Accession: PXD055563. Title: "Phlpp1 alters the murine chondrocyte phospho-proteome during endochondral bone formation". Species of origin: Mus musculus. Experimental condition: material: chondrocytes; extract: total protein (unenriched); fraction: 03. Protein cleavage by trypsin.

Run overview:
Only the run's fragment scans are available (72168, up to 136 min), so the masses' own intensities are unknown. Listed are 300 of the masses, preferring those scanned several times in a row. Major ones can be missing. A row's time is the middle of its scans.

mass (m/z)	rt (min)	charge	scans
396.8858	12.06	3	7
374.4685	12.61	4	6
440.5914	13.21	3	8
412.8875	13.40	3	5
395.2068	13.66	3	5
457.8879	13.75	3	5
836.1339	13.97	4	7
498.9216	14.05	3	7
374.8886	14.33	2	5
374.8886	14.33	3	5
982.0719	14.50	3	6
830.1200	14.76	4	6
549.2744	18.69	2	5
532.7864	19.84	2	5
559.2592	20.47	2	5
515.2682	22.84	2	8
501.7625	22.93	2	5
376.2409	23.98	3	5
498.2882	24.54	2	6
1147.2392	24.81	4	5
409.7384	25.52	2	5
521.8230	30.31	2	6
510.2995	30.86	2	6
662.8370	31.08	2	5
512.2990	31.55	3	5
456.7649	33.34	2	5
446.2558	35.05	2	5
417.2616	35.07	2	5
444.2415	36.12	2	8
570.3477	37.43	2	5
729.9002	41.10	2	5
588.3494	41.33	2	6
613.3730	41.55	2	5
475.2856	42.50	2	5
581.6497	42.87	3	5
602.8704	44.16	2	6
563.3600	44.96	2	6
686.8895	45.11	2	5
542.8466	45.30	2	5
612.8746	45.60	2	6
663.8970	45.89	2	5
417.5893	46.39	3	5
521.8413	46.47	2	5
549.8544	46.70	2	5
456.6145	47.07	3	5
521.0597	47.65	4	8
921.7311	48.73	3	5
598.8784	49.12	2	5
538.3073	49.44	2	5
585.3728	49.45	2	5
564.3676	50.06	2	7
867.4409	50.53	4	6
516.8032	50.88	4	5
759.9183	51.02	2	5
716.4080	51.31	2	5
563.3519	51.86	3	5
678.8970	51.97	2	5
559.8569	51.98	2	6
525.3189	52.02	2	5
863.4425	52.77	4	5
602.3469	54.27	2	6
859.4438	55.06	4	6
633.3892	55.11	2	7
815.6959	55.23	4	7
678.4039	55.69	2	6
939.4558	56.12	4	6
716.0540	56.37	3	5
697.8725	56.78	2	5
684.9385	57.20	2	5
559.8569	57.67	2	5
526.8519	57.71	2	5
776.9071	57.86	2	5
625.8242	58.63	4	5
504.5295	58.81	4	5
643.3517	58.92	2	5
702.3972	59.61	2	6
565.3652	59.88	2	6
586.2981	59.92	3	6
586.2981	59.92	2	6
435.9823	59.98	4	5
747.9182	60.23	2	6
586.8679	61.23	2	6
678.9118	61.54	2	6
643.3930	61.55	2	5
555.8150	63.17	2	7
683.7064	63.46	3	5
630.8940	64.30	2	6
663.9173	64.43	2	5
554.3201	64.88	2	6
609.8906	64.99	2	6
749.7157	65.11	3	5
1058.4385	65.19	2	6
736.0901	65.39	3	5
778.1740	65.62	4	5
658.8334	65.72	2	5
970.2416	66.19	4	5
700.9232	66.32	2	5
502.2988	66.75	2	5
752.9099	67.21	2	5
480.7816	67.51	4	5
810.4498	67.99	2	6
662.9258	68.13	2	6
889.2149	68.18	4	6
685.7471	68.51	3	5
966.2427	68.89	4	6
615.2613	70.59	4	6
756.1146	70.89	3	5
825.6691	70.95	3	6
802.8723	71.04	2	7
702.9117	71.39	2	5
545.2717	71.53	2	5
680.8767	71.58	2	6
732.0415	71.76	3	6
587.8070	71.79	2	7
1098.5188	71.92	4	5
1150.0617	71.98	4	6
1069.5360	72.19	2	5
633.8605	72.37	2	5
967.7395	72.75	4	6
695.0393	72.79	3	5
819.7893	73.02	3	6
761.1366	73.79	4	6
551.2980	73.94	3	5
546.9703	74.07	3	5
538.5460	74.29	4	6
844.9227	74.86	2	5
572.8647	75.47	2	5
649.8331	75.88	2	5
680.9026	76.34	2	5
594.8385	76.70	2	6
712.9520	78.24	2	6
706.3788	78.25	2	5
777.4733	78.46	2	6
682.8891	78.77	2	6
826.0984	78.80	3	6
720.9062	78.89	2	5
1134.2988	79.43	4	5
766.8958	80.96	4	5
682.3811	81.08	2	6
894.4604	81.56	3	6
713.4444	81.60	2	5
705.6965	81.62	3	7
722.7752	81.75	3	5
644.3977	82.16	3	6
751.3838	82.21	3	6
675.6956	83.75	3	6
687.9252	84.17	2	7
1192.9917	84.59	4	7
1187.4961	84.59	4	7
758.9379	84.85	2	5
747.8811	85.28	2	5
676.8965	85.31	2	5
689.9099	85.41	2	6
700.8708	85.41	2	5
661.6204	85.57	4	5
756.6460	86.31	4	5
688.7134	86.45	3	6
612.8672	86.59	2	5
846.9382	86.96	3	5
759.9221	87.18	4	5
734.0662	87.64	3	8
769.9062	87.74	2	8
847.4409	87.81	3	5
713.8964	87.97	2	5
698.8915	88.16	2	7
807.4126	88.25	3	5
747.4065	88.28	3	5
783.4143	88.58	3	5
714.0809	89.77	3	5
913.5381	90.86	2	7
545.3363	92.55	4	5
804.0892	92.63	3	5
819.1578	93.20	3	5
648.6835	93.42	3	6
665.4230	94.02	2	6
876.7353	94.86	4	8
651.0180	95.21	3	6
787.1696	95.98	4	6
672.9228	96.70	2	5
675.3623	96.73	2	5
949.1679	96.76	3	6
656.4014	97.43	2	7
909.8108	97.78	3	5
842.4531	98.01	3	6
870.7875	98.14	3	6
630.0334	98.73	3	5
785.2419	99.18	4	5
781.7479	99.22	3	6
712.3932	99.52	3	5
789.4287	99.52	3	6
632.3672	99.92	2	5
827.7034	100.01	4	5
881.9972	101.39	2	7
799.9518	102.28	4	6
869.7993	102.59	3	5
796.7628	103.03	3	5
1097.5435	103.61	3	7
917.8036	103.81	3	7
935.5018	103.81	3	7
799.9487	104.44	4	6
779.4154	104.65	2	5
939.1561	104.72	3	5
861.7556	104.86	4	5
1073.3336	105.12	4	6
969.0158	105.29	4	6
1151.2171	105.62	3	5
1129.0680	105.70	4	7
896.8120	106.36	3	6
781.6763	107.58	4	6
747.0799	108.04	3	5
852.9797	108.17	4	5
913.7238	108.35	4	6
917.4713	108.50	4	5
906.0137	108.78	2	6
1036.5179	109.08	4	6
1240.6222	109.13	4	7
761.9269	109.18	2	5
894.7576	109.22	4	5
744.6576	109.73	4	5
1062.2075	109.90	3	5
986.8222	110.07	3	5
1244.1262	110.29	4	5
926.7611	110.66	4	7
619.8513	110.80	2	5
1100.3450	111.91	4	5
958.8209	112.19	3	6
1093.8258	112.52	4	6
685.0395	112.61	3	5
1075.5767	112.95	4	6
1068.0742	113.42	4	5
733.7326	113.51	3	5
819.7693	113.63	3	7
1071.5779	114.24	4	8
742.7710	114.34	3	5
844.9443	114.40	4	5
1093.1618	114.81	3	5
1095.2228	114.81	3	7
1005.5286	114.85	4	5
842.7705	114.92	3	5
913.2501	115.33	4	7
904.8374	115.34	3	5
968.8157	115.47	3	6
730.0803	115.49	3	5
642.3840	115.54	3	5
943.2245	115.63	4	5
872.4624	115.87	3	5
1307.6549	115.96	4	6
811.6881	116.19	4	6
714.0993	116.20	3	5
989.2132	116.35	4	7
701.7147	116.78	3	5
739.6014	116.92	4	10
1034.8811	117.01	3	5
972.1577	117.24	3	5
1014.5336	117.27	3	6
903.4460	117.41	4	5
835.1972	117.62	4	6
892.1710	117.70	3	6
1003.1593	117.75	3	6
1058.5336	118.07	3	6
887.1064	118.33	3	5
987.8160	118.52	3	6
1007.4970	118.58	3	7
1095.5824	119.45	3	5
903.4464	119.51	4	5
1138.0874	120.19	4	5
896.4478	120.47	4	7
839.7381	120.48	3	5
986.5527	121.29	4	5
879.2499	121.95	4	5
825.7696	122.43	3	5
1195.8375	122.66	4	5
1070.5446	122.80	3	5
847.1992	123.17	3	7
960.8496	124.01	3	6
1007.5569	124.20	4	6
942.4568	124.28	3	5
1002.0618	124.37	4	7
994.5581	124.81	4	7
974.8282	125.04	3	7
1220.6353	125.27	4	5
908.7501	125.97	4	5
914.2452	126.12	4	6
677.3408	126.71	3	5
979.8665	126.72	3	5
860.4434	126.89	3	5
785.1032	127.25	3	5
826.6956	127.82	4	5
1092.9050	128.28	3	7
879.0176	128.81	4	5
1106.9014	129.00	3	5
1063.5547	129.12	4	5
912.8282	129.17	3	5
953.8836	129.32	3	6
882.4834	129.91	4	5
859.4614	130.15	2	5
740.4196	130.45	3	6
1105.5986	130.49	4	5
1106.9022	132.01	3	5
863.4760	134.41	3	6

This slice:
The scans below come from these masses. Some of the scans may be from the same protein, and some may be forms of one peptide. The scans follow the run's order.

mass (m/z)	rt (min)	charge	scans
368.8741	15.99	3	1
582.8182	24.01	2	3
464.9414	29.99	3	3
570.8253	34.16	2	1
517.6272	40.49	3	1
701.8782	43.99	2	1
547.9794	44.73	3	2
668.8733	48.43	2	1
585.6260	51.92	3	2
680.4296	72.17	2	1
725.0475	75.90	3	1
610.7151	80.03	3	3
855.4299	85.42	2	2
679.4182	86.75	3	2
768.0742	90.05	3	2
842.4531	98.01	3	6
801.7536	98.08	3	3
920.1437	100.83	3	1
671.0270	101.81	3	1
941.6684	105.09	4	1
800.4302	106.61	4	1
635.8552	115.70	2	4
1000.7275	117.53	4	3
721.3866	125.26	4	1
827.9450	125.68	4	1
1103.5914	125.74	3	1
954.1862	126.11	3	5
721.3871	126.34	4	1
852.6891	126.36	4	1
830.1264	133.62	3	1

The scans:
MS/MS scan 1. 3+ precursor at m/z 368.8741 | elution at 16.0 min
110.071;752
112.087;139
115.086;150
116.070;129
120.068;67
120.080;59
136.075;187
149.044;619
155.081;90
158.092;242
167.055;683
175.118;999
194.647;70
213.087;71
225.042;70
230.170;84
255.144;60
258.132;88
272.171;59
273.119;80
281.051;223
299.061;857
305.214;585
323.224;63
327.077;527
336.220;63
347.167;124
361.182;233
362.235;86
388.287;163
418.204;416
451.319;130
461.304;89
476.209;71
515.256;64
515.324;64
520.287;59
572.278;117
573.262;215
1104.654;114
Assigned peaks:
175.118  y1
361.182  y3
476.209  y4
573.262  y5
158.092  y1-NH3
273.119  y2-NH3
515.324  b2-NH3
112.087  imm(R-NH3)
305.214  intact tag
Candidate peptides:
1) (+304.21)-ARPDADR: fairly confident, 90%
Source protein: Integrator complex subunit 13 (IntS13, Q8QZV7)

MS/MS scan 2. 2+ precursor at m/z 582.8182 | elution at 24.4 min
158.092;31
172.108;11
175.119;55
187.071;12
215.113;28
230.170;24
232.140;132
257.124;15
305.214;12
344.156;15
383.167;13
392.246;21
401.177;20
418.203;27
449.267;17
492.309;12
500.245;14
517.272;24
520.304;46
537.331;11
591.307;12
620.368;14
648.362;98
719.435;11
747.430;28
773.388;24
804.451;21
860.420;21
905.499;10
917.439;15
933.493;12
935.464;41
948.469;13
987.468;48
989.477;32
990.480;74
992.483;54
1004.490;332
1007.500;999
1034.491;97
Assigned peaks:
175.119  y1
232.140  y2
418.203  y4
517.272  y5
773.388  y8
392.246  b1
449.267  b2
520.304  b3
648.362  b4
747.430  b5
804.451  b6
933.493  b7
158.092  y1-NH3
215.113  y2-NH3
344.156  y3-NH3
401.177  y4-NH3
500.245  y5-NH3
492.309  a3
620.368  a4
719.435  a5
905.499  a7
257.124  int. GAQ
305.214  intact tag
Candidate peptides:
1) (+304.21)-SGAQVGEGR: confident, 99%
Source protein: Lysyl oxidase homolog 4 (Loxl4, Q924C6)

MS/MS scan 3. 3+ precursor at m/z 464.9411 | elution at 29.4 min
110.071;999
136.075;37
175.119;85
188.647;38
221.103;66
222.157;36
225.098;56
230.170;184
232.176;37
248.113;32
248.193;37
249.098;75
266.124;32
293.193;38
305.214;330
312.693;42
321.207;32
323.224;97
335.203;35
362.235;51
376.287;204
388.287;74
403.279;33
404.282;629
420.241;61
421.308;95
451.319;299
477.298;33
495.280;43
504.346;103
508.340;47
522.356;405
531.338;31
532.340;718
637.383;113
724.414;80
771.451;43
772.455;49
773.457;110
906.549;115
Assigned peaks:
451.319  y1
508.340  y2
724.414  y4
532.340  b2
335.203  b3 2+
504.346  a2
110.071  imm(H)
305.214  intact tag
Candidate peptides:
1) (+304.21)-LNHTDGK(+304.21): fairly confident, 90%
Source protein: Calmodulin-regulated spectrin-associated protein 2 (Camsap2, Q8C1B1)

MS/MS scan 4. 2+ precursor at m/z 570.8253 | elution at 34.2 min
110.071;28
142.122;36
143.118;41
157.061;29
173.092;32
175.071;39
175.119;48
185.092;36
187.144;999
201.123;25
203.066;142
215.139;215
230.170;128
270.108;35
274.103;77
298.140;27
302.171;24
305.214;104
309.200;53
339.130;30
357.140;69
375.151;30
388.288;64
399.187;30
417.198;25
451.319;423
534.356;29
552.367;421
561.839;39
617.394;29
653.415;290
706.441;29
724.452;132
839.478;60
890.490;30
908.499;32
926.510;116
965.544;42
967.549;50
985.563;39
Assigned peaks:
451.319  y1
552.367  y2
653.415  y3
724.452  y4
839.478  y5
926.510  y6
215.139  b2
302.171  b3
417.198  b4
534.356  y2-H2O
706.441  y4-H2O
908.499  y6-H2O
399.187  b4-H2O
187.144  a2
173.092  int. AT
175.071  int. SD-CO
201.123  int. LS
203.066  int. SD
274.103  int. SDA
375.151  int. SDAT
305.214  intact tag
Candidate peptides:
1) TLSDATTK(+304.21): confident, 99%
Source protein: CYFIP-related Rac1 interactor B (Cyrib, Q921M7)

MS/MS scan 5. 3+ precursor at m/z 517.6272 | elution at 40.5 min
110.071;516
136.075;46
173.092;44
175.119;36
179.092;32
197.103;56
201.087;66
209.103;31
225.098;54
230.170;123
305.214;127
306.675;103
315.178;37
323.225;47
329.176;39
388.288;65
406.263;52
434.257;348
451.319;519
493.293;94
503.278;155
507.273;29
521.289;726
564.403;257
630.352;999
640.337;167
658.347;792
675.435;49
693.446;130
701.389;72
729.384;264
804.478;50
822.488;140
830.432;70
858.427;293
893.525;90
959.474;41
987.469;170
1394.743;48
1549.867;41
Assigned peaks:
451.319  y1
564.403  y2
693.446  y3
822.488  y4
893.525  y5
434.257  b1
521.289  b2
658.347  b3
729.384  b4
858.427  b5
987.469  b6
675.435  y3-H2O
804.478  y4-H2O
503.278  b2-H2O
640.337  b3-H2O
406.263  a1
493.293  a2
630.352  a3
701.389  a4
830.432  a5
959.474  a6
173.092  int. AE-CO
197.103  int. SH-CO
201.087  int. AE
209.103  int. HA
225.098  int. SH
110.071  imm(H)
305.214  intact tag
Candidate peptides:
1) (+304.21)-ESHAEELK(+304.21): confident, 99%
Source protein: Lysyl oxidase homolog 4 (Loxl4, Q924C6)

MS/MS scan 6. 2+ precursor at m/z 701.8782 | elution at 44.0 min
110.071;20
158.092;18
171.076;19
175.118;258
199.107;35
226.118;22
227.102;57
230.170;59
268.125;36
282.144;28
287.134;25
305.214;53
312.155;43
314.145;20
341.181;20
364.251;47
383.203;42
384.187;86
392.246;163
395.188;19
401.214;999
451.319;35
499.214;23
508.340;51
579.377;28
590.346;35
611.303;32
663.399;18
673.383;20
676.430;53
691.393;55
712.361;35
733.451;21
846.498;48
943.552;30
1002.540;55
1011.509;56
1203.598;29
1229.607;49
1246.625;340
Assigned peaks:
175.118  y1
401.214  y3
712.361  y6
1011.509  y9
392.246  b1
590.346  b3
691.393  b4
1002.540  b7
158.092  y1-NH3
287.134  y2-NH3
383.203  y3-H2O
384.187  y3-NH3
499.214  y4-NH3
673.383  b4-H2O
364.251  a1
663.399  a4
199.107  int. PT
227.102  int. PE
312.155  int. PVD
611.303  int. PTTPVD
305.214  intact tag
Candidate peptides:
1) (+304.21)-SPTTPVDPER: confident, 99%
Source protein: Calmodulin-regulated spectrin-associated protein 2 (Camsap2, Q8C1B1)

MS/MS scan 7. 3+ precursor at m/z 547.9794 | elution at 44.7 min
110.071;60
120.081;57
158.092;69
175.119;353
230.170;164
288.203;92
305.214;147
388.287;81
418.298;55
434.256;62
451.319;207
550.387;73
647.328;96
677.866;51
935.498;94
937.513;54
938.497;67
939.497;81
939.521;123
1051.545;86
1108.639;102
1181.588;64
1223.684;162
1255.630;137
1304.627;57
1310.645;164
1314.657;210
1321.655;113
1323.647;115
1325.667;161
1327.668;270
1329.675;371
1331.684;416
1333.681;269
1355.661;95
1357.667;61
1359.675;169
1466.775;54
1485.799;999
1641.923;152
Assigned peaks:
175.119  y1
288.203  y2
647.328  y5
434.256  b1
1223.684  b5
677.866  b6 2+
158.092  y1-NH3
1641.923  parent
305.214  intact tag
Candidate peptides:
1) (+304.21)-EK(+304.21)ENNMLR: fairly confident, 90%
Source protein: ELKS/Rab6-interacting/CAST family member 1 (Erc1, Q99MI1)

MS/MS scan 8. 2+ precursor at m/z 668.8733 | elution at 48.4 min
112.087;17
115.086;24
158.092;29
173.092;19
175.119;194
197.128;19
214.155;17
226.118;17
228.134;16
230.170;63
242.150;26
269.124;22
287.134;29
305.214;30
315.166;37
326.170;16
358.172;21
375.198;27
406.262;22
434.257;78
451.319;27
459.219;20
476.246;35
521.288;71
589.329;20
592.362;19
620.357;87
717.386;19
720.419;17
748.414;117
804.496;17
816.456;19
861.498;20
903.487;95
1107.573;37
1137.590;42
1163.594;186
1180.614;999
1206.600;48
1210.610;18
Assigned peaks:
175.119  y1
375.198  y3
476.246  y4
589.329  y5
717.386  y6
816.456  y7
903.487  y8
434.257  b1
521.288  b2
620.357  b3
748.414  b4
861.498  b5
158.092  y1-NH3
287.134  y2-NH3
358.172  y3-NH3
459.219  y4-NH3
406.262  a1
592.362  a3
720.419  a4
315.166  int. SVQ
112.087  imm(R-NH3)
305.214  intact tag
Candidate peptides:
1) (+304.21)-ESVQITAER: confident, 99%
Source protein: ELKS/Rab6-interacting/CAST family member 1 (Erc1, Q99MI1)

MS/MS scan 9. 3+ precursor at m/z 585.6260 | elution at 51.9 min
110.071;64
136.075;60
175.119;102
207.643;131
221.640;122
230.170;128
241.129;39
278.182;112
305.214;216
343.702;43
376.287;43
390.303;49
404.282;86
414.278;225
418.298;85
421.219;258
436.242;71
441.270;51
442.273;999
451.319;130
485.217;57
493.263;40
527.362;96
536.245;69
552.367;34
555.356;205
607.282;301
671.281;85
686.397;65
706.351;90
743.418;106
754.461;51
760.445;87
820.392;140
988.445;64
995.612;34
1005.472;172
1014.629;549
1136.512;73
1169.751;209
Assigned peaks:
175.119  y1
485.217  y3
671.281  y5
442.273  b1
221.640  b1 2+
555.356  b2
278.182  b2 2+
686.397  b3
343.702  b3 2+
743.418  b4
436.242  b5 2+
493.263  b6 2+
421.219  y3-CH4SO
536.245  y4-CH4SO
607.282  y5-CH4SO
706.351  y6-CH4SO
820.392  y7-CH4SO
1005.472  y9-CH4SO
1136.512  y10-CH4SO
414.278  a1
527.362  a2
110.071  imm(H)
136.075  imm(Y)
305.214  intact tag
Candidate peptides:
1) (+304.21)-HIMGQNVADYM(+15.99)R: confident, 99%
Source protein: Large ribosomal subunit protein uL18 (Rpl5, P47962)

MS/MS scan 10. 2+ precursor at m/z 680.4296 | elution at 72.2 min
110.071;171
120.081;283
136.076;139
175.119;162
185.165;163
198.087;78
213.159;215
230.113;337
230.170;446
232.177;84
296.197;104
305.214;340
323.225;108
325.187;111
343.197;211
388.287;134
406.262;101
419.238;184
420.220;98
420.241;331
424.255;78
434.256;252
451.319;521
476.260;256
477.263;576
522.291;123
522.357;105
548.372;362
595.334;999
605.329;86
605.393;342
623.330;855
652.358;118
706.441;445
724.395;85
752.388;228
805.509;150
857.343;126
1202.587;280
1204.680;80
Assigned peaks:
451.319  y1
548.372  y2
605.393  y3
706.441  y4
805.509  y5
213.159  b2
296.197  b3-H2O
424.255  b4-H2O
185.165  a2
325.187  int. LTQ-H2O
343.197  int. LTQ
305.214  intact tag
Candidate peptides:
1) VLTQLVTGPK(+304.21): confident, 99%
Source protein: Delta-sarcoglycan (Sgcd, P82347)

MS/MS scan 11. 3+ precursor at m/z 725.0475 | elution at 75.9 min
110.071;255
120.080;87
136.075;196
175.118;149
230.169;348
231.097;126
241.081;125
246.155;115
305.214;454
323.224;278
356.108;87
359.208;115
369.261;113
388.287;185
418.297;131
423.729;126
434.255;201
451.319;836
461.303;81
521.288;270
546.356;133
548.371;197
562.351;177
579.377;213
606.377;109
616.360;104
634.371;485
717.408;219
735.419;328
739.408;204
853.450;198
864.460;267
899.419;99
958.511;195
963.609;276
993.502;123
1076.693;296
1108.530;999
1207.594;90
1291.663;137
Assigned peaks:
451.319  y1
579.377  y2
739.408  y3
853.450  y4
434.255  b1
521.288  b2
634.371  b3
735.419  b4
864.460  b5
993.502  b6
1108.530  b7
1207.594  b8
562.351  y2-NH3
1291.663  y8-H2O
616.360  b3-H2O
717.408  b4-H2O
606.377  a3
231.097  int. TE
305.214  intact tag
Candidate peptides:
1) (+304.21)-ESLTEEDVLNC(+57.02)QK(+304.21): confident, 99%
Source protein: Integrator complex subunit 13 (IntS13, Q8QZV7)

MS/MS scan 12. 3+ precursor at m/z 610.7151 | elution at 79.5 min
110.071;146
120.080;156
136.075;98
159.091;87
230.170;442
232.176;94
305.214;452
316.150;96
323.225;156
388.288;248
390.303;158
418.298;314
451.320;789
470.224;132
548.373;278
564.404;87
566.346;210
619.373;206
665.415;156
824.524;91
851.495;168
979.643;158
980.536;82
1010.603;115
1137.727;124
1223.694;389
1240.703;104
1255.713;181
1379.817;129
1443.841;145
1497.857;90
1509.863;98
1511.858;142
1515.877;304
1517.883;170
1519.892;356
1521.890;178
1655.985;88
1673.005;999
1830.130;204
Assigned peaks:
451.320  y1
566.346  y2
665.415  y3
851.495  y4
980.536  y5
418.298  b1
979.643  b3
1379.817  b6
390.303  a1
1830.130  parent
159.091  imm(W)
305.214  intact tag
Candidate peptides:
1) (+304.21)-IK(+304.21)EWVDK(+304.21): confident, 99%
Source protein: Obg-like ATPase 1 (Ola1, Q9CZ30)

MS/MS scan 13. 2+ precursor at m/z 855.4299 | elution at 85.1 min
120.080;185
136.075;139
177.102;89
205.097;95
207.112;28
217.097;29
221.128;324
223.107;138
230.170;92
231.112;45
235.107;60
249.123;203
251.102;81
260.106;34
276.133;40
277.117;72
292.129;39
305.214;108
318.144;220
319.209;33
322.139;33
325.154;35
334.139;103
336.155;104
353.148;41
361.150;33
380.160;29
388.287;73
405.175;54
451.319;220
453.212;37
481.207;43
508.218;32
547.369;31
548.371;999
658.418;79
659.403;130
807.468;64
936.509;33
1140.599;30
Assigned peaks:
451.319  y1
548.371  y2
807.468  y4
936.509  y5
1140.599  y7
249.123  b2
336.155  b3
658.418  y3-H2O
659.403  y3-NH3
231.112  b2-H2O
318.144  b3-H2O
481.207  b4-H2O
221.128  a2
177.102  int. GF-CO
205.097  int. GF
207.112  int. FS-CO
217.097  int. FS-H2O
223.107  int. SY-CO
235.107  int. FS
251.102  int. SY
260.106  int. MQ
276.133  int. AGF
277.117  int. FE
292.129  int. YAG
322.139  int. SYA
334.139  int. GFE
405.175  int. AGFE
120.080  imm(F)
136.075  imm(Y)
305.214  intact tag
Candidate peptides:
1) TFSYAGFEMQPK(+304.21): confident, 99%
Source protein: T-complex protein 1 subunit eta (Cct7, P80313)

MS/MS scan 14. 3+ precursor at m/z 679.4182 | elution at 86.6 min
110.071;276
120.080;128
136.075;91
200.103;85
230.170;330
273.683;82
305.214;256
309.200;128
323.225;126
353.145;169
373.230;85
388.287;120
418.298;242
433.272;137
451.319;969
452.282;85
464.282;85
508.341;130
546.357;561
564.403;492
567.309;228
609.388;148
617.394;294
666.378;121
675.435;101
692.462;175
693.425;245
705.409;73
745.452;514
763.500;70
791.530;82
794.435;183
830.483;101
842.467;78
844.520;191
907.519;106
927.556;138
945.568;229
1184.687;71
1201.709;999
Assigned peaks:
451.319  y1
564.403  y2
692.462  y3
763.500  y4
418.298  b1
546.357  b2
617.394  b3
745.452  b4
844.520  b5
945.568  b6
675.435  y3-NH3
927.556  b6-H2O
200.103  int. QA
305.214  intact tag
Candidate peptides:
1) (+304.21)-LQAQVTLTNAQLK(+304.21): confident, 99%
Source protein: TNFAIP3-interacting protein 1 (Tnip1, Q9WUU8)

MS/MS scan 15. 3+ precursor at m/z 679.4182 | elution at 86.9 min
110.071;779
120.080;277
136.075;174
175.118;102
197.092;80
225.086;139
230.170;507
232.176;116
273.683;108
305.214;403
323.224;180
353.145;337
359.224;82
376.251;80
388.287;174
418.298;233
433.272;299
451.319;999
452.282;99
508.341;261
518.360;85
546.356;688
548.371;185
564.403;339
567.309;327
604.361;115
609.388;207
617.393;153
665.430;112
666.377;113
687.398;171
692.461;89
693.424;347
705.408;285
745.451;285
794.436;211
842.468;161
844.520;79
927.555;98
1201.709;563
Same precursor as scan 14 and at about the same time. The peaks in common include that scan's b1, b2, b3, b4, b5, y1, y2 and y3.
Assigned peaks:
451.319  y1
564.403  y2
692.461  y3
418.298  b1
546.356  b2
617.393  b3
745.451  b4
844.520  b5
927.555  b6-H2O
518.360  a2
305.214  intact tag
Candidate peptides:
1) (+304.21)-LQAQVTLTNAQLK(+304.21): confident, 99%
Source protein: TNFAIP3-interacting protein 1 (Tnip1, Q9WUU8)

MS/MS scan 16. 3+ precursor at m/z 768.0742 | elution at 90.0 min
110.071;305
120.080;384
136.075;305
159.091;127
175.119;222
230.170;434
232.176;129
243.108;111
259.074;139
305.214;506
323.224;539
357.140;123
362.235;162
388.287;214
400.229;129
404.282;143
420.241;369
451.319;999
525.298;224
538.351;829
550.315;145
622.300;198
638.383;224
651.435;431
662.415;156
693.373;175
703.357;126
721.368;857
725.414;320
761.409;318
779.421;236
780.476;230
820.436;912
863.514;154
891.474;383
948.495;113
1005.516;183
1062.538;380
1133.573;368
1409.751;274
Assigned peaks:
451.319  y1
538.351  y2
651.435  y3
780.476  y4
420.241  b1
622.300  b3
721.368  b4
820.436  b5
891.474  b6
948.495  b7
1005.516  b8
1062.538  b9
1133.573  b10
863.514  y5-CH4SO
703.357  b4-H2O
693.373  a4
243.108  int. AGGG
305.214  intact tag
Candidate peptides:
1) (+304.21)-N(+0.98)DSVVAGGGAIEM(+15.99)ELSK(+304.21): confident, 99%
Source protein: T-complex protein 1 subunit eta (Cct7, P80313)

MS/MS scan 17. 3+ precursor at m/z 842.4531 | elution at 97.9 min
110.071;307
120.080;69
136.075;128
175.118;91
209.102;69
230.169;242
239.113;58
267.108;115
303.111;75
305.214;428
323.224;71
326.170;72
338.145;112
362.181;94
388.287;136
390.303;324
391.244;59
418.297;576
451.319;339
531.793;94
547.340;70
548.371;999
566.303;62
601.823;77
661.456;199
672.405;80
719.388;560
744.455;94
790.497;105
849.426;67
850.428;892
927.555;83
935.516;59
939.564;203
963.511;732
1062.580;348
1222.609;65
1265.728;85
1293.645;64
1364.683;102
Assigned peaks:
451.319  y1
548.371  y2
661.456  y3
790.497  y4
927.555  y5
418.297  b1
547.340  b2
719.388  b4
850.428  b5
963.511  b6
1062.580  b7
1222.609  b8
1293.645  b9
1364.683  b10
390.303  a1
935.516  a6
209.102  int. AH
239.113  int. HE-CO
267.108  int. HE
303.111  int. C(+57.02)AA
338.145  int. AHE
110.071  imm(H)
136.075  imm(Y)
305.214  intact tag
Candidate peptides:
1) (+304.21)-IEGDMIVC(+57.02)AAYAHELPK(+304.21): confident, 99%
Source protein: Large ribosomal subunit protein uL18 (Rpl5, P47962)

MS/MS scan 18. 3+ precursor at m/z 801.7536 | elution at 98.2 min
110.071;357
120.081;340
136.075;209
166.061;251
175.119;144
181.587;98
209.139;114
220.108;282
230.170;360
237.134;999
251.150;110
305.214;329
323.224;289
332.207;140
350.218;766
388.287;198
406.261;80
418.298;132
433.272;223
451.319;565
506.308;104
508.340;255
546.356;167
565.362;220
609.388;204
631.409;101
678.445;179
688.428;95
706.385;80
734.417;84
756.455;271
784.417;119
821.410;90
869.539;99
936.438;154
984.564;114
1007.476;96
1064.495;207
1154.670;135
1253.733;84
Assigned peaks:
451.319  y1
565.362  y2
678.445  y3
433.272  b1
546.356  b2
706.385  b3
821.410  b4
936.438  b5
1007.476  b6
1064.495  b7
120.081  imm(F)
305.214  intact tag
Candidate peptides:
1) (+304.21)-QLC(+57.02)DN(+0.98)AGFDATNILNK(+304.21): confident, 99%
Source protein: T-complex protein 1 subunit eta (Cct7, P80313)

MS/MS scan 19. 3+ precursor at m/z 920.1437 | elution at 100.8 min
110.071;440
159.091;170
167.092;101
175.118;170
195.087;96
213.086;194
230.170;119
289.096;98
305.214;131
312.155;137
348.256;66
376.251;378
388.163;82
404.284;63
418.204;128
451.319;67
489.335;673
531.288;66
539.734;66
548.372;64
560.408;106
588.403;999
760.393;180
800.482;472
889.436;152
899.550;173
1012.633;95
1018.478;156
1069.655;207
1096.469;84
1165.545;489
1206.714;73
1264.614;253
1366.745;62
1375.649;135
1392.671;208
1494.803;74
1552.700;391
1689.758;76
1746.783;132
Assigned peaks:
175.118  y1
418.204  y4
531.288  y5
760.393  y7
889.436  y8
1018.478  y9
1165.545  y10
1264.614  y11
1392.671  y12
1552.700  y13
1689.758  y14
1746.783  y15
376.251  b1
489.335  b2
588.403  b3
800.482  b5
899.550  b6
1012.633  b7
1069.655  b8
1206.714  b9
1366.745  b10
1494.803  b11
1375.649  y12-NH3
348.256  a1
560.408  a3
167.092  int. GH-CO
195.087  int. GH
213.086  int. PD
289.096  int. C(+57.02)Q
312.155  int. VPD
388.163  int. C(+57.02)QV
110.071  imm(H)
305.214  intact tag
Candidate peptides:
1) (+304.21)-ALVPDVLGHC(+57.02)QVFEETQIGGER: confident, 99%
Source protein: T-complex protein 1 subunit eta (Cct7, P80313)

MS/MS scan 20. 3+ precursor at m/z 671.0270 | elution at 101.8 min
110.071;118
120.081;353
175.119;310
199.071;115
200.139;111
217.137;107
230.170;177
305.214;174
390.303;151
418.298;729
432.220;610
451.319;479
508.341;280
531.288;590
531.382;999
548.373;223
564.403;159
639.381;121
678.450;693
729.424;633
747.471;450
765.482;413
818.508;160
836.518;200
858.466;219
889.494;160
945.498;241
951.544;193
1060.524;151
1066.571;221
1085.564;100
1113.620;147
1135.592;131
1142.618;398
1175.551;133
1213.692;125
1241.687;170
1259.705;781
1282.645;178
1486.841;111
Assigned peaks:
175.119  y1
432.220  y4
531.288  y5
729.424  y7
858.466  y8
945.498  y9
1060.524  y10
1175.551  y11
418.298  b1
531.382  b2
678.450  b3
765.482  b4
836.518  b5
951.544  b6
1066.571  b7
1282.645  b9
747.471  b4-H2O
818.508  b5-H2O
1135.592  b8-H2O
390.303  a1
120.081  imm(F)
305.214  intact tag
Candidate peptides:
1) (+304.21)-LLFSADDSEVVVGAER: confident, 99%
Source protein: Delta-sarcoglycan (Sgcd, P82347)

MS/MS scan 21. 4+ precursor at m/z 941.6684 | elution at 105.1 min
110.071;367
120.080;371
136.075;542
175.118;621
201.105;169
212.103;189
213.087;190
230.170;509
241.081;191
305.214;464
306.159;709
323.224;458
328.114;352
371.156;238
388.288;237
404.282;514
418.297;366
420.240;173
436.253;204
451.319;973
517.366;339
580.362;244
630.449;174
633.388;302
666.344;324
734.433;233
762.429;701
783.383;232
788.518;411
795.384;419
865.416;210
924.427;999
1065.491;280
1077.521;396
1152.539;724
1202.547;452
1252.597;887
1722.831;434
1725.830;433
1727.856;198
Assigned peaks:
175.118  y1
865.416  y8
1065.491  y10
1202.547  y11
418.297  b1
633.388  b4
762.429  b5
734.433  a5
328.114  int. PDD
110.071  imm(H)
120.080  imm(F)
136.075  imm(Y)
305.214  intact tag
Candidate peptides:
1) (+304.21)-LSGAEPDDEEYQEFEEM(+15.99)LEHAEAAQDFASR: tentative, 60%
2) another sequence or form: tentative, 40%
Source protein: Vacuole membrane protein 1 (Vmp1, Q99KU0), if the peptide is right

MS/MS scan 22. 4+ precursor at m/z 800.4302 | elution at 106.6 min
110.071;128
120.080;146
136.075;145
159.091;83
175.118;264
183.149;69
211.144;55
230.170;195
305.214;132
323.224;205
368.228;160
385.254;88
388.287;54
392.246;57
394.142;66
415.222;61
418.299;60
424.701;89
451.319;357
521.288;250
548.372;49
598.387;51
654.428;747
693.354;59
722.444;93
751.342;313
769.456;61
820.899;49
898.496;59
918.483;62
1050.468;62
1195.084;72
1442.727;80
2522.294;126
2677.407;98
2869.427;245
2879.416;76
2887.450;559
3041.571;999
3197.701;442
Assigned peaks:
175.118  y1
385.254  y3
654.428  y6
769.456  y7
898.496  y8
722.444  y10 2+
392.246  b1
521.288  b2
918.483  b6
368.228  y3-NH3
305.214  intact tag
Candidate peptides:
1) (+304.21)-SEPTQALELTEDDIK(+304.21)EDGIVPLR with a sodium ion in place of a proton (+21.982 Da); the site is not settled: tentative, 40%
2) another sequence or form: tentative, 60%
Source protein: Thioredoxin-like protein 1 (Txnl1, Q8CDN6), if the peptide is right

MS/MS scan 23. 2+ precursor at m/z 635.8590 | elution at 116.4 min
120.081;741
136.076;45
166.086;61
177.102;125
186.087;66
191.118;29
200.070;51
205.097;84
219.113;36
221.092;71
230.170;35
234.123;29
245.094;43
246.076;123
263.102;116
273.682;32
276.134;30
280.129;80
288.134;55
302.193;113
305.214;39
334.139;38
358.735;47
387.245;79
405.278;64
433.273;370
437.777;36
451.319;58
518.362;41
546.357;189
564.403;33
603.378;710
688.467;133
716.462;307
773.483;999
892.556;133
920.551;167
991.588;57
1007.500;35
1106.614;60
Assigned peaks:
166.086  y1
280.129  y2
433.273  b1
546.357  b2
603.378  b3
716.462  b4
773.483  b5
920.551  b6
991.588  b7
263.102  y2-NH3
334.139  y3-NH3
405.278  a1
518.362  a2
688.467  a4
892.556  a6
177.102  int. GF-CO
186.087  int. AN
191.118  int. FA-CO
205.097  int. GF
219.113  int. FA
276.134  int. GFA
120.081  imm(F)
305.214  intact tag
Candidate peptides:
1) (+304.21)-QLGLGFANF: confident, 99%
Source protein: Lysyl oxidase homolog 4 (Loxl4, Q924C6)

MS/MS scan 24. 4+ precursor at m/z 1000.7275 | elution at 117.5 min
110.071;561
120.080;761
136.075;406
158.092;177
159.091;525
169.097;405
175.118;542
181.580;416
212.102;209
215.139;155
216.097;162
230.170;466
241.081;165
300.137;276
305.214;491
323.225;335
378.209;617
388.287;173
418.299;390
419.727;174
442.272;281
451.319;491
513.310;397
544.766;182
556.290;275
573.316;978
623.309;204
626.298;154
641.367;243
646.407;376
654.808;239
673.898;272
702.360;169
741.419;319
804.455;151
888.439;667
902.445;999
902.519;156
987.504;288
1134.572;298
Assigned peaks:
175.118  y1
573.316  y5
702.360  y6
888.439  y7
987.504  y8
1134.572  y9
442.272  b1
513.310  b2
641.367  b3
378.209  b5 2+
902.445  b6
544.766  b7 2+
626.298  b8 2+
654.808  b9 2+
158.092  y1-NH3
556.290  y5-NH3
169.097  int. PA
300.137  int. PAM
110.071  imm(H)
120.080  imm(F)
136.075  imm(Y)
159.091  imm(W)
305.214  intact tag
Candidate peptides:
1) (+304.21)-HAQGGM(+15.99)WYGVDINNENIADNFQAFVWEPAMVR: fairly confident, 90%
Source protein: T-complex protein 1 subunit eta (Cct7, P80313)

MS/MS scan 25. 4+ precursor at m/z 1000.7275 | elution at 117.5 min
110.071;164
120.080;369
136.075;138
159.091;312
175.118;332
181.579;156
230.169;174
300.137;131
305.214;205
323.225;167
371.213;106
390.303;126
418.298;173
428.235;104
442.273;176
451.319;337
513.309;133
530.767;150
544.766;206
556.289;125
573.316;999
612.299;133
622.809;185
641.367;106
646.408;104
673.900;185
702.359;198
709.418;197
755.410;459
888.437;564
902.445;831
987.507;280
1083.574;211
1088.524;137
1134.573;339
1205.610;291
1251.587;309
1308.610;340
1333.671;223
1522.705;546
The same precursor as scan 24 and at about the same time. Shared peaks include scan 24's b6, b7 2+, y1, y5, y6, y7, y8 and y9.
Assigned peaks:
175.118  y1
573.316  y5
702.359  y6
888.437  y7
987.507  y8
1134.573  y9
1205.610  y10
1333.671  y11
442.273  b1
513.309  b2
641.367  b3
755.410  b5
902.445  b6
1088.524  b7
544.766  b7 2+
1251.587  b8
1308.610  b9
1522.705  b11
556.289  y5-NH3
300.137  int. PAM
110.071  imm(H)
120.080  imm(F)
136.075  imm(Y)
159.091  imm(W)
305.214  intact tag
Candidate peptides:
1) (+304.21)-HAQGGM(+15.99)WYGVDINNENIADNFQAFVWEPAMVR: confident, 99%
Source protein: T-complex protein 1 subunit eta (Cct7, P80313)

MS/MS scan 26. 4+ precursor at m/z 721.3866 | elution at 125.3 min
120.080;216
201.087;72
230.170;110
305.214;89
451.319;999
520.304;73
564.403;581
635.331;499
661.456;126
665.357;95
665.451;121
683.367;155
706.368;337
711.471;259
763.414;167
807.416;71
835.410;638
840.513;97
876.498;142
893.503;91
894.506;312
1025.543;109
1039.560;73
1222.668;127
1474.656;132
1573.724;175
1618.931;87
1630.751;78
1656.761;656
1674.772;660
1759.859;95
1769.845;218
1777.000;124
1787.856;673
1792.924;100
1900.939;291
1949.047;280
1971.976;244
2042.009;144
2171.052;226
Assigned peaks: no assignments
Candidate peptides: no peptide assigned

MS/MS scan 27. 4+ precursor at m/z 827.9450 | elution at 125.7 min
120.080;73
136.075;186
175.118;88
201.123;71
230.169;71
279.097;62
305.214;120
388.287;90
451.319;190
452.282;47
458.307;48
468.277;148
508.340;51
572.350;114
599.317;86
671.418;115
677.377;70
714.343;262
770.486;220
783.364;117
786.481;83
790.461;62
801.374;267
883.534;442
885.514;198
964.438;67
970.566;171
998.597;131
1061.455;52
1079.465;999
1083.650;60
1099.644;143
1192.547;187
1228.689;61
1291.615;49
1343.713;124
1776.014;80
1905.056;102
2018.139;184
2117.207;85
Assigned peaks:
175.118  y1
458.307  y4
572.350  y5
671.418  y6
770.486  y7
885.514  y8
998.597  y9
1099.644  y10
1228.689  y11
1343.713  y12
1776.014  y13
1905.056  y14
2018.139  y15
2117.207  y16
468.277  b1
599.317  b2
714.343  b3
801.374  b4
964.438  b5
1079.465  b6
1192.547  b7
1291.615  b8
783.364  b4-H2O
1061.455  b6-H2O
279.097  int. YD
677.377  int. EK(+304.21)D
790.461  int. LEK(+304.21)D
136.075  imm(Y)
305.214  intact tag
Candidate peptides:
1) (+304.21)-YMDSYDIVLEK(+304.21)DETLDVVNGLLR: confident, 99%
Source protein: 7-methylguanosine phosphate-specific 5'-nucleotidase (Nt5c3b, Q3UFY7)

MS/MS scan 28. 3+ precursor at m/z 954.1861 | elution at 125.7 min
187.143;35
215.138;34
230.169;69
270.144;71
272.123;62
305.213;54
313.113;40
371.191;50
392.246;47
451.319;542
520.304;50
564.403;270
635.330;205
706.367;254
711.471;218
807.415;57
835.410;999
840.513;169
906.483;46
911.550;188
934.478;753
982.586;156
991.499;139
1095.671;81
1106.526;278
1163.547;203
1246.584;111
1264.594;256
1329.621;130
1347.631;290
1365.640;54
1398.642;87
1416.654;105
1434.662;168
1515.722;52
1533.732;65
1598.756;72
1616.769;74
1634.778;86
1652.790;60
Assigned peaks:
451.319  y1
564.403  y2
711.471  y3
840.513  y4
911.550  y5
982.586  y6
1095.671  y7
392.246  b1
520.304  b2
635.330  b3
706.367  b4
835.410  b5
934.478  b6
991.499  b7
1106.526  b8
1163.547  b9
1264.594  b10
1365.640  b11
1652.790  b14
1246.584  b10-H2O
1347.631  b11-H2O
1434.662  b12-H2O
1533.732  b13-H2O
1634.778  b14-H2O
807.415  a5
906.483  a6
187.143  int. TL-CO
215.138  int. TL
272.123  int. VGD
305.213  intact tag
Candidate peptides:
1) (+304.21)-SQDAEVGDGTTSVTLLAAEFLK(+304.21): confident, 99%
Source protein: T-complex protein 1 subunit eta (Cct7, P80313)

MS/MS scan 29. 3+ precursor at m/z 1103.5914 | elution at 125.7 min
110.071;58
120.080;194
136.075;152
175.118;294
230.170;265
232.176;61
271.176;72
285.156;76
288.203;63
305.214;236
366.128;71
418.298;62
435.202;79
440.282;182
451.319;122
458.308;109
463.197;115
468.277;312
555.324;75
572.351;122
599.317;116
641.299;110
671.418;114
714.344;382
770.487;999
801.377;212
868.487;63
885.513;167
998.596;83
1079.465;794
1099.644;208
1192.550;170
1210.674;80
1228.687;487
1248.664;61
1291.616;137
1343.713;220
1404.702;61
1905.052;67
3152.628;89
The same neutral mass as scan 27, at another charge and at about the same time. Recurring here: scan 27's y6, y7, y8, y9, y10, y11, y12 and y14.
Assigned peaks:
175.118  y1
288.203  y2
458.308  y4
572.351  y5
671.418  y6
770.487  y7
885.513  y8
998.596  y9
1099.644  y10
1228.687  y11
1343.713  y12
1905.052  y14
468.277  b1
599.317  b2
714.344  b3
801.377  b4
1079.465  b6
1192.550  b7
1291.616  b8
1404.702  b9
271.176  y2-NH3
555.324  y5-NH3
868.487  y8-NH3
1210.674  y11-H2O
440.282  a1
285.156  int. NGL
366.128  int. DSY
136.075  imm(Y)
305.214  intact tag
Candidate peptides:
1) (+304.21)-YMDSYDIVLEK(+304.21)DETLDVVNGLLR: confident, 99%
Source protein: 7-methylguanosine phosphate-specific 5'-nucleotidase (Nt5c3b, Q3UFY7)

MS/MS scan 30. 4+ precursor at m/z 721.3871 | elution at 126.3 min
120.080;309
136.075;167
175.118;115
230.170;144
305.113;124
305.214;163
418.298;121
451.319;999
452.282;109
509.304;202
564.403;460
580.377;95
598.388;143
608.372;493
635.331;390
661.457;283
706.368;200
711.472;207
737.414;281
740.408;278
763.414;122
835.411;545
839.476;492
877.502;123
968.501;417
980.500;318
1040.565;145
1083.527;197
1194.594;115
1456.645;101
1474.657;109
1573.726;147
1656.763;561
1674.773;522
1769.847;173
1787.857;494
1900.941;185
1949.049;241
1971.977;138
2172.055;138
Relative to scan 28, the neutral mass is about 21.98 Da heavier. Recurring here: scan 28's b3, b4, b5, y1, y2 and y3. Shifted by that mass: scan 28's b14 to 1674.773.
Assigned peaks:
451.319  y1
564.403  y2
711.472  y3
1949.049  y16
635.331  b3
706.368  b4
835.411  b5
1474.657  b12
1573.726  b13
1674.773  b14
1787.857  b15
1900.941  b16
1971.977  b17
2172.055  b19
1456.645  b12-H2O
1656.763  b14-H2O
1769.847  b15-H2O
120.080  imm(F)
305.214  intact tag
Candidate peptides:
1) (+304.21)-SQDAEVGDGTTSVTLLAAEFLK(+304.21) plus a sodium ion in place of a proton (+21.982 Da), site not determined: fairly confident, 90%
Source protein: T-complex protein 1 subunit eta (Cct7, P80313)

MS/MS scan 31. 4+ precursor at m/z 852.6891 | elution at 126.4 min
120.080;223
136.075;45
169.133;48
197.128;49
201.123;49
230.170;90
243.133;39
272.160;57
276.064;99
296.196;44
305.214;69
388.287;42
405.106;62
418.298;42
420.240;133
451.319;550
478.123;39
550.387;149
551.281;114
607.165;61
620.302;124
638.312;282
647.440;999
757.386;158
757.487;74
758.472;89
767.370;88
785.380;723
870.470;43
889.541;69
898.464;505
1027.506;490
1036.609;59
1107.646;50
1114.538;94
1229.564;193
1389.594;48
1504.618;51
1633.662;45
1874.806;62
Assigned peaks:
451.319  y1
550.387  y2
647.440  y3
889.541  y5
1036.609  y6
1107.646  y7
420.240  b1
551.281  b2
638.312  b3
785.380  b4
898.464  b5
1027.506  b6
1114.538  b7
1229.564  b8
1389.594  b9
1504.618  b10
1633.662  b11
1874.806  b13
757.487  y4-H2O
758.472  y4-NH3
620.302  b3-H2O
767.370  b4-H2O
757.386  a4
870.470  a5
169.133  int. PV-CO
197.128  int. PV
201.123  int. TV
243.133  int. LE
272.160  int. TVA
276.064  int. DC(+57.02)
405.106  int. C(+57.02)DE
478.123  int. SDC(+57.02)D
120.080  imm(F)
305.214  intact tag
Candidate peptides:
1) (+304.21)-DMSFLESDC(+57.02)DEQLLITVAFNQPVK(+304.21): confident, 99%
Source protein: Thioredoxin-like protein 1 (Txnl1, Q8CDN6)

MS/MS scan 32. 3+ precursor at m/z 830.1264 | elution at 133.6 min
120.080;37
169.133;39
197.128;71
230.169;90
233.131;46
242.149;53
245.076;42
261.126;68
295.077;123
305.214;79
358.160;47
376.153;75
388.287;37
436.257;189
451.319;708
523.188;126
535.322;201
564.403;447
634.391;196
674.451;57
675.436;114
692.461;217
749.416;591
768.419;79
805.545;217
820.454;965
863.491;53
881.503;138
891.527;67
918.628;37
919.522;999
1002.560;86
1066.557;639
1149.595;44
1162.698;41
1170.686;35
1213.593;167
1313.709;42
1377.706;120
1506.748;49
Assigned peaks:
451.319  y1
564.403  y2
692.461  y3
805.545  y4
918.628  y5
1162.698  y7
436.257  b1
535.322  b2
634.391  b3
749.416  b4
820.454  b5
919.522  b6
1066.557  b7
1213.593  b8
674.451  y3-H2O
675.436  y3-NH3
1002.560  b7-CH4SO
1149.595  b8-CH4SO
1377.706  b10-CH4SO
1506.748  b11-CH4SO
891.527  a6
233.131  int. M(+15.99)L-CO
242.149  int. LQ
245.076  int. DE
261.126  int. M(+15.99)L
295.077  int. M(+15.99)M(+15.99)
358.160  int. LDE
376.153  int. M(+15.99)LD
523.188  int. M(+15.99)M(+15.99)LD
305.214  intact tag
Candidate peptides:
1) (+304.21)-MVVDAVM(+15.99)M(+15.99)LDELLQLK(+304.21): confident, 99%
Source protein: T-complex protein 1 subunit eta (Cct7, P80313)

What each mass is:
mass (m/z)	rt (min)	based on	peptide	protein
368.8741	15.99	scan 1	(+304.21)-ARPDADR	IntS13
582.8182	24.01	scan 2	(+304.21)-SGAQVGEGR	Loxl4
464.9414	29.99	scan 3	(+304.21)-LNHTDGK(+304.21)	Camsap2
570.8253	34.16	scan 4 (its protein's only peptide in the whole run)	TLSDATTK(+304.21)	Cyrib (rests on one peptide)
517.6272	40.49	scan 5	(+304.21)-ESHAEELK(+304.21)	Loxl4
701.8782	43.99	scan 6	(+304.21)-SPTTPVDPER	Camsap2
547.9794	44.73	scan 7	(+304.21)-EK(+304.21)ENNMLR	Erc1
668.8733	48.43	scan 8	(+304.21)-ESVQITAER	Erc1
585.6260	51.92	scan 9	(+304.21)-HIMGQNVADYM(+15.99)R	Rpl5
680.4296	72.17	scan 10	VLTQLVTGPK(+304.21)	Sgcd
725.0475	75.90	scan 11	(+304.21)-ESLTEEDVLNC(+57.02)QK(+304.21)	IntS13
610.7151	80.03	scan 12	(+304.21)-IK(+304.21)EWVDK(+304.21)	Ola1
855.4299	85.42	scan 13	TFSYAGFEMQPK(+304.21)	Cct7
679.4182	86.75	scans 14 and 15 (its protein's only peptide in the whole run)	(+304.21)-LQAQVTLTNAQLK(+304.21)	Tnip1 (rests on one peptide)
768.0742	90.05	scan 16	(+304.21)-N(+0.98)DSVVAGGGAIEM(+15.99)ELSK(+304.21)	Cct7
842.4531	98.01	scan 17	(+304.21)-IEGDMIVC(+57.02)AAYAHELPK(+304.21)	Rpl5
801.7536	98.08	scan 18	(+304.21)-QLC(+57.02)DN(+0.98)AGFDATNILNK(+304.21)	Cct7
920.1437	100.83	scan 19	(+304.21)-ALVPDVLGHC(+57.02)QVFEETQIGGER	Cct7
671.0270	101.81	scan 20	(+304.21)-LLFSADDSEVVVGAER	Sgcd
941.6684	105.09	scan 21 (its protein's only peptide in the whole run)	(+304.21)-LSGAEPDDEEYQEFEEM(+15.99)LEHAEAAQDFASR (uncertain)	Vmp1, if the peptide is right (rests on one peptide)
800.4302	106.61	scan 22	(+304.21)-SEPTQALELTEDDIK(+304.21)EDGIVPLR with a sodium ion in place of a proton (+21.982 Da) (unlocalised) (only a guess)	Txnl1, if the peptide is right
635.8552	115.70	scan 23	(+304.21)-QLGLGFANF	Loxl4
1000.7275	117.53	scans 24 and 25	(+304.21)-HAQGGM(+15.99)WYGVDINNENIADNFQAFVWEPAMVR	Cct7
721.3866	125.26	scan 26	not assigned	-
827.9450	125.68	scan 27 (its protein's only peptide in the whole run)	(+304.21)-YMDSYDIVLEK(+304.21)DETLDVVNGLLR	Nt5c3b (rests on one peptide)
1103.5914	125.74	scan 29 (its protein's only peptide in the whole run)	(+304.21)-YMDSYDIVLEK(+304.21)DETLDVVNGLLR	Nt5c3b (rests on one peptide)
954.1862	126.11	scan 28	(+304.21)-SQDAEVGDGTTSVTLLAAEFLK(+304.21)	Cct7
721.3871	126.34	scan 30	(+304.21)-SQDAEVGDGTTSVTLLAAEFLK(+304.21) + a sodium ion in place of a proton (+21.982 Da) (site open)	Cct7
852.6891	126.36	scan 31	(+304.21)-DMSFLESDC(+57.02)DEQLLITVAFNQPVK(+304.21)	Txnl1
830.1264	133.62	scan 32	(+304.21)-MVVDAVM(+15.99)M(+15.99)LDELLQLK(+304.21)	Cct7

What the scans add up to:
- Scans 1 and 11: 2 peptides of Integrator complex subunit 13 (IntS13, Q8QZV7). These scans cover residues 484-496 and 596-602 of its 732 residues.
- Scans 2, 5 and 23: 3 peptides of Lysyl oxidase homolog 4 (Loxl4, Q924C6). These scans cover residues 304-311, 316-324 and 466-474 of its 757 residues.
- Scans 3 and 6: 2 peptides of Calmodulin-regulated spectrin-associated protein 2 (Camsap2, Q8C1B1). These scans cover residues 682-688 and 836-845 of its 1461 residues.
- Scans 7 and 8: 2 peptides of ELKS/Rab6-interacting/CAST family member 1 (Erc1, Q99MI1). These scans cover residues 354-361 and 852-860 of its 1120 residues.
- Scans 9 and 17: 2 peptides of Large ribosomal subunit protein uL18 (Rpl5, P47962). These scans cover residues 69-85 and 198-209 of its 297 residues.
- Scans 10 and 20: 2 peptides of Delta-sarcoglycan (Sgcd, P82347). These scans cover residues 120-129 and 147-162 of its 289 residues.
- Scans 13, 16, 18, 19, 24, 25, 28, 30 and 32: 7 peptides of T-complex protein 1 subunit eta (Cct7, P80313). These scans cover residues 85-106, 178-193, 219-230, 336-357, 402-418, 448-463 and 468-499 of its 544 residues.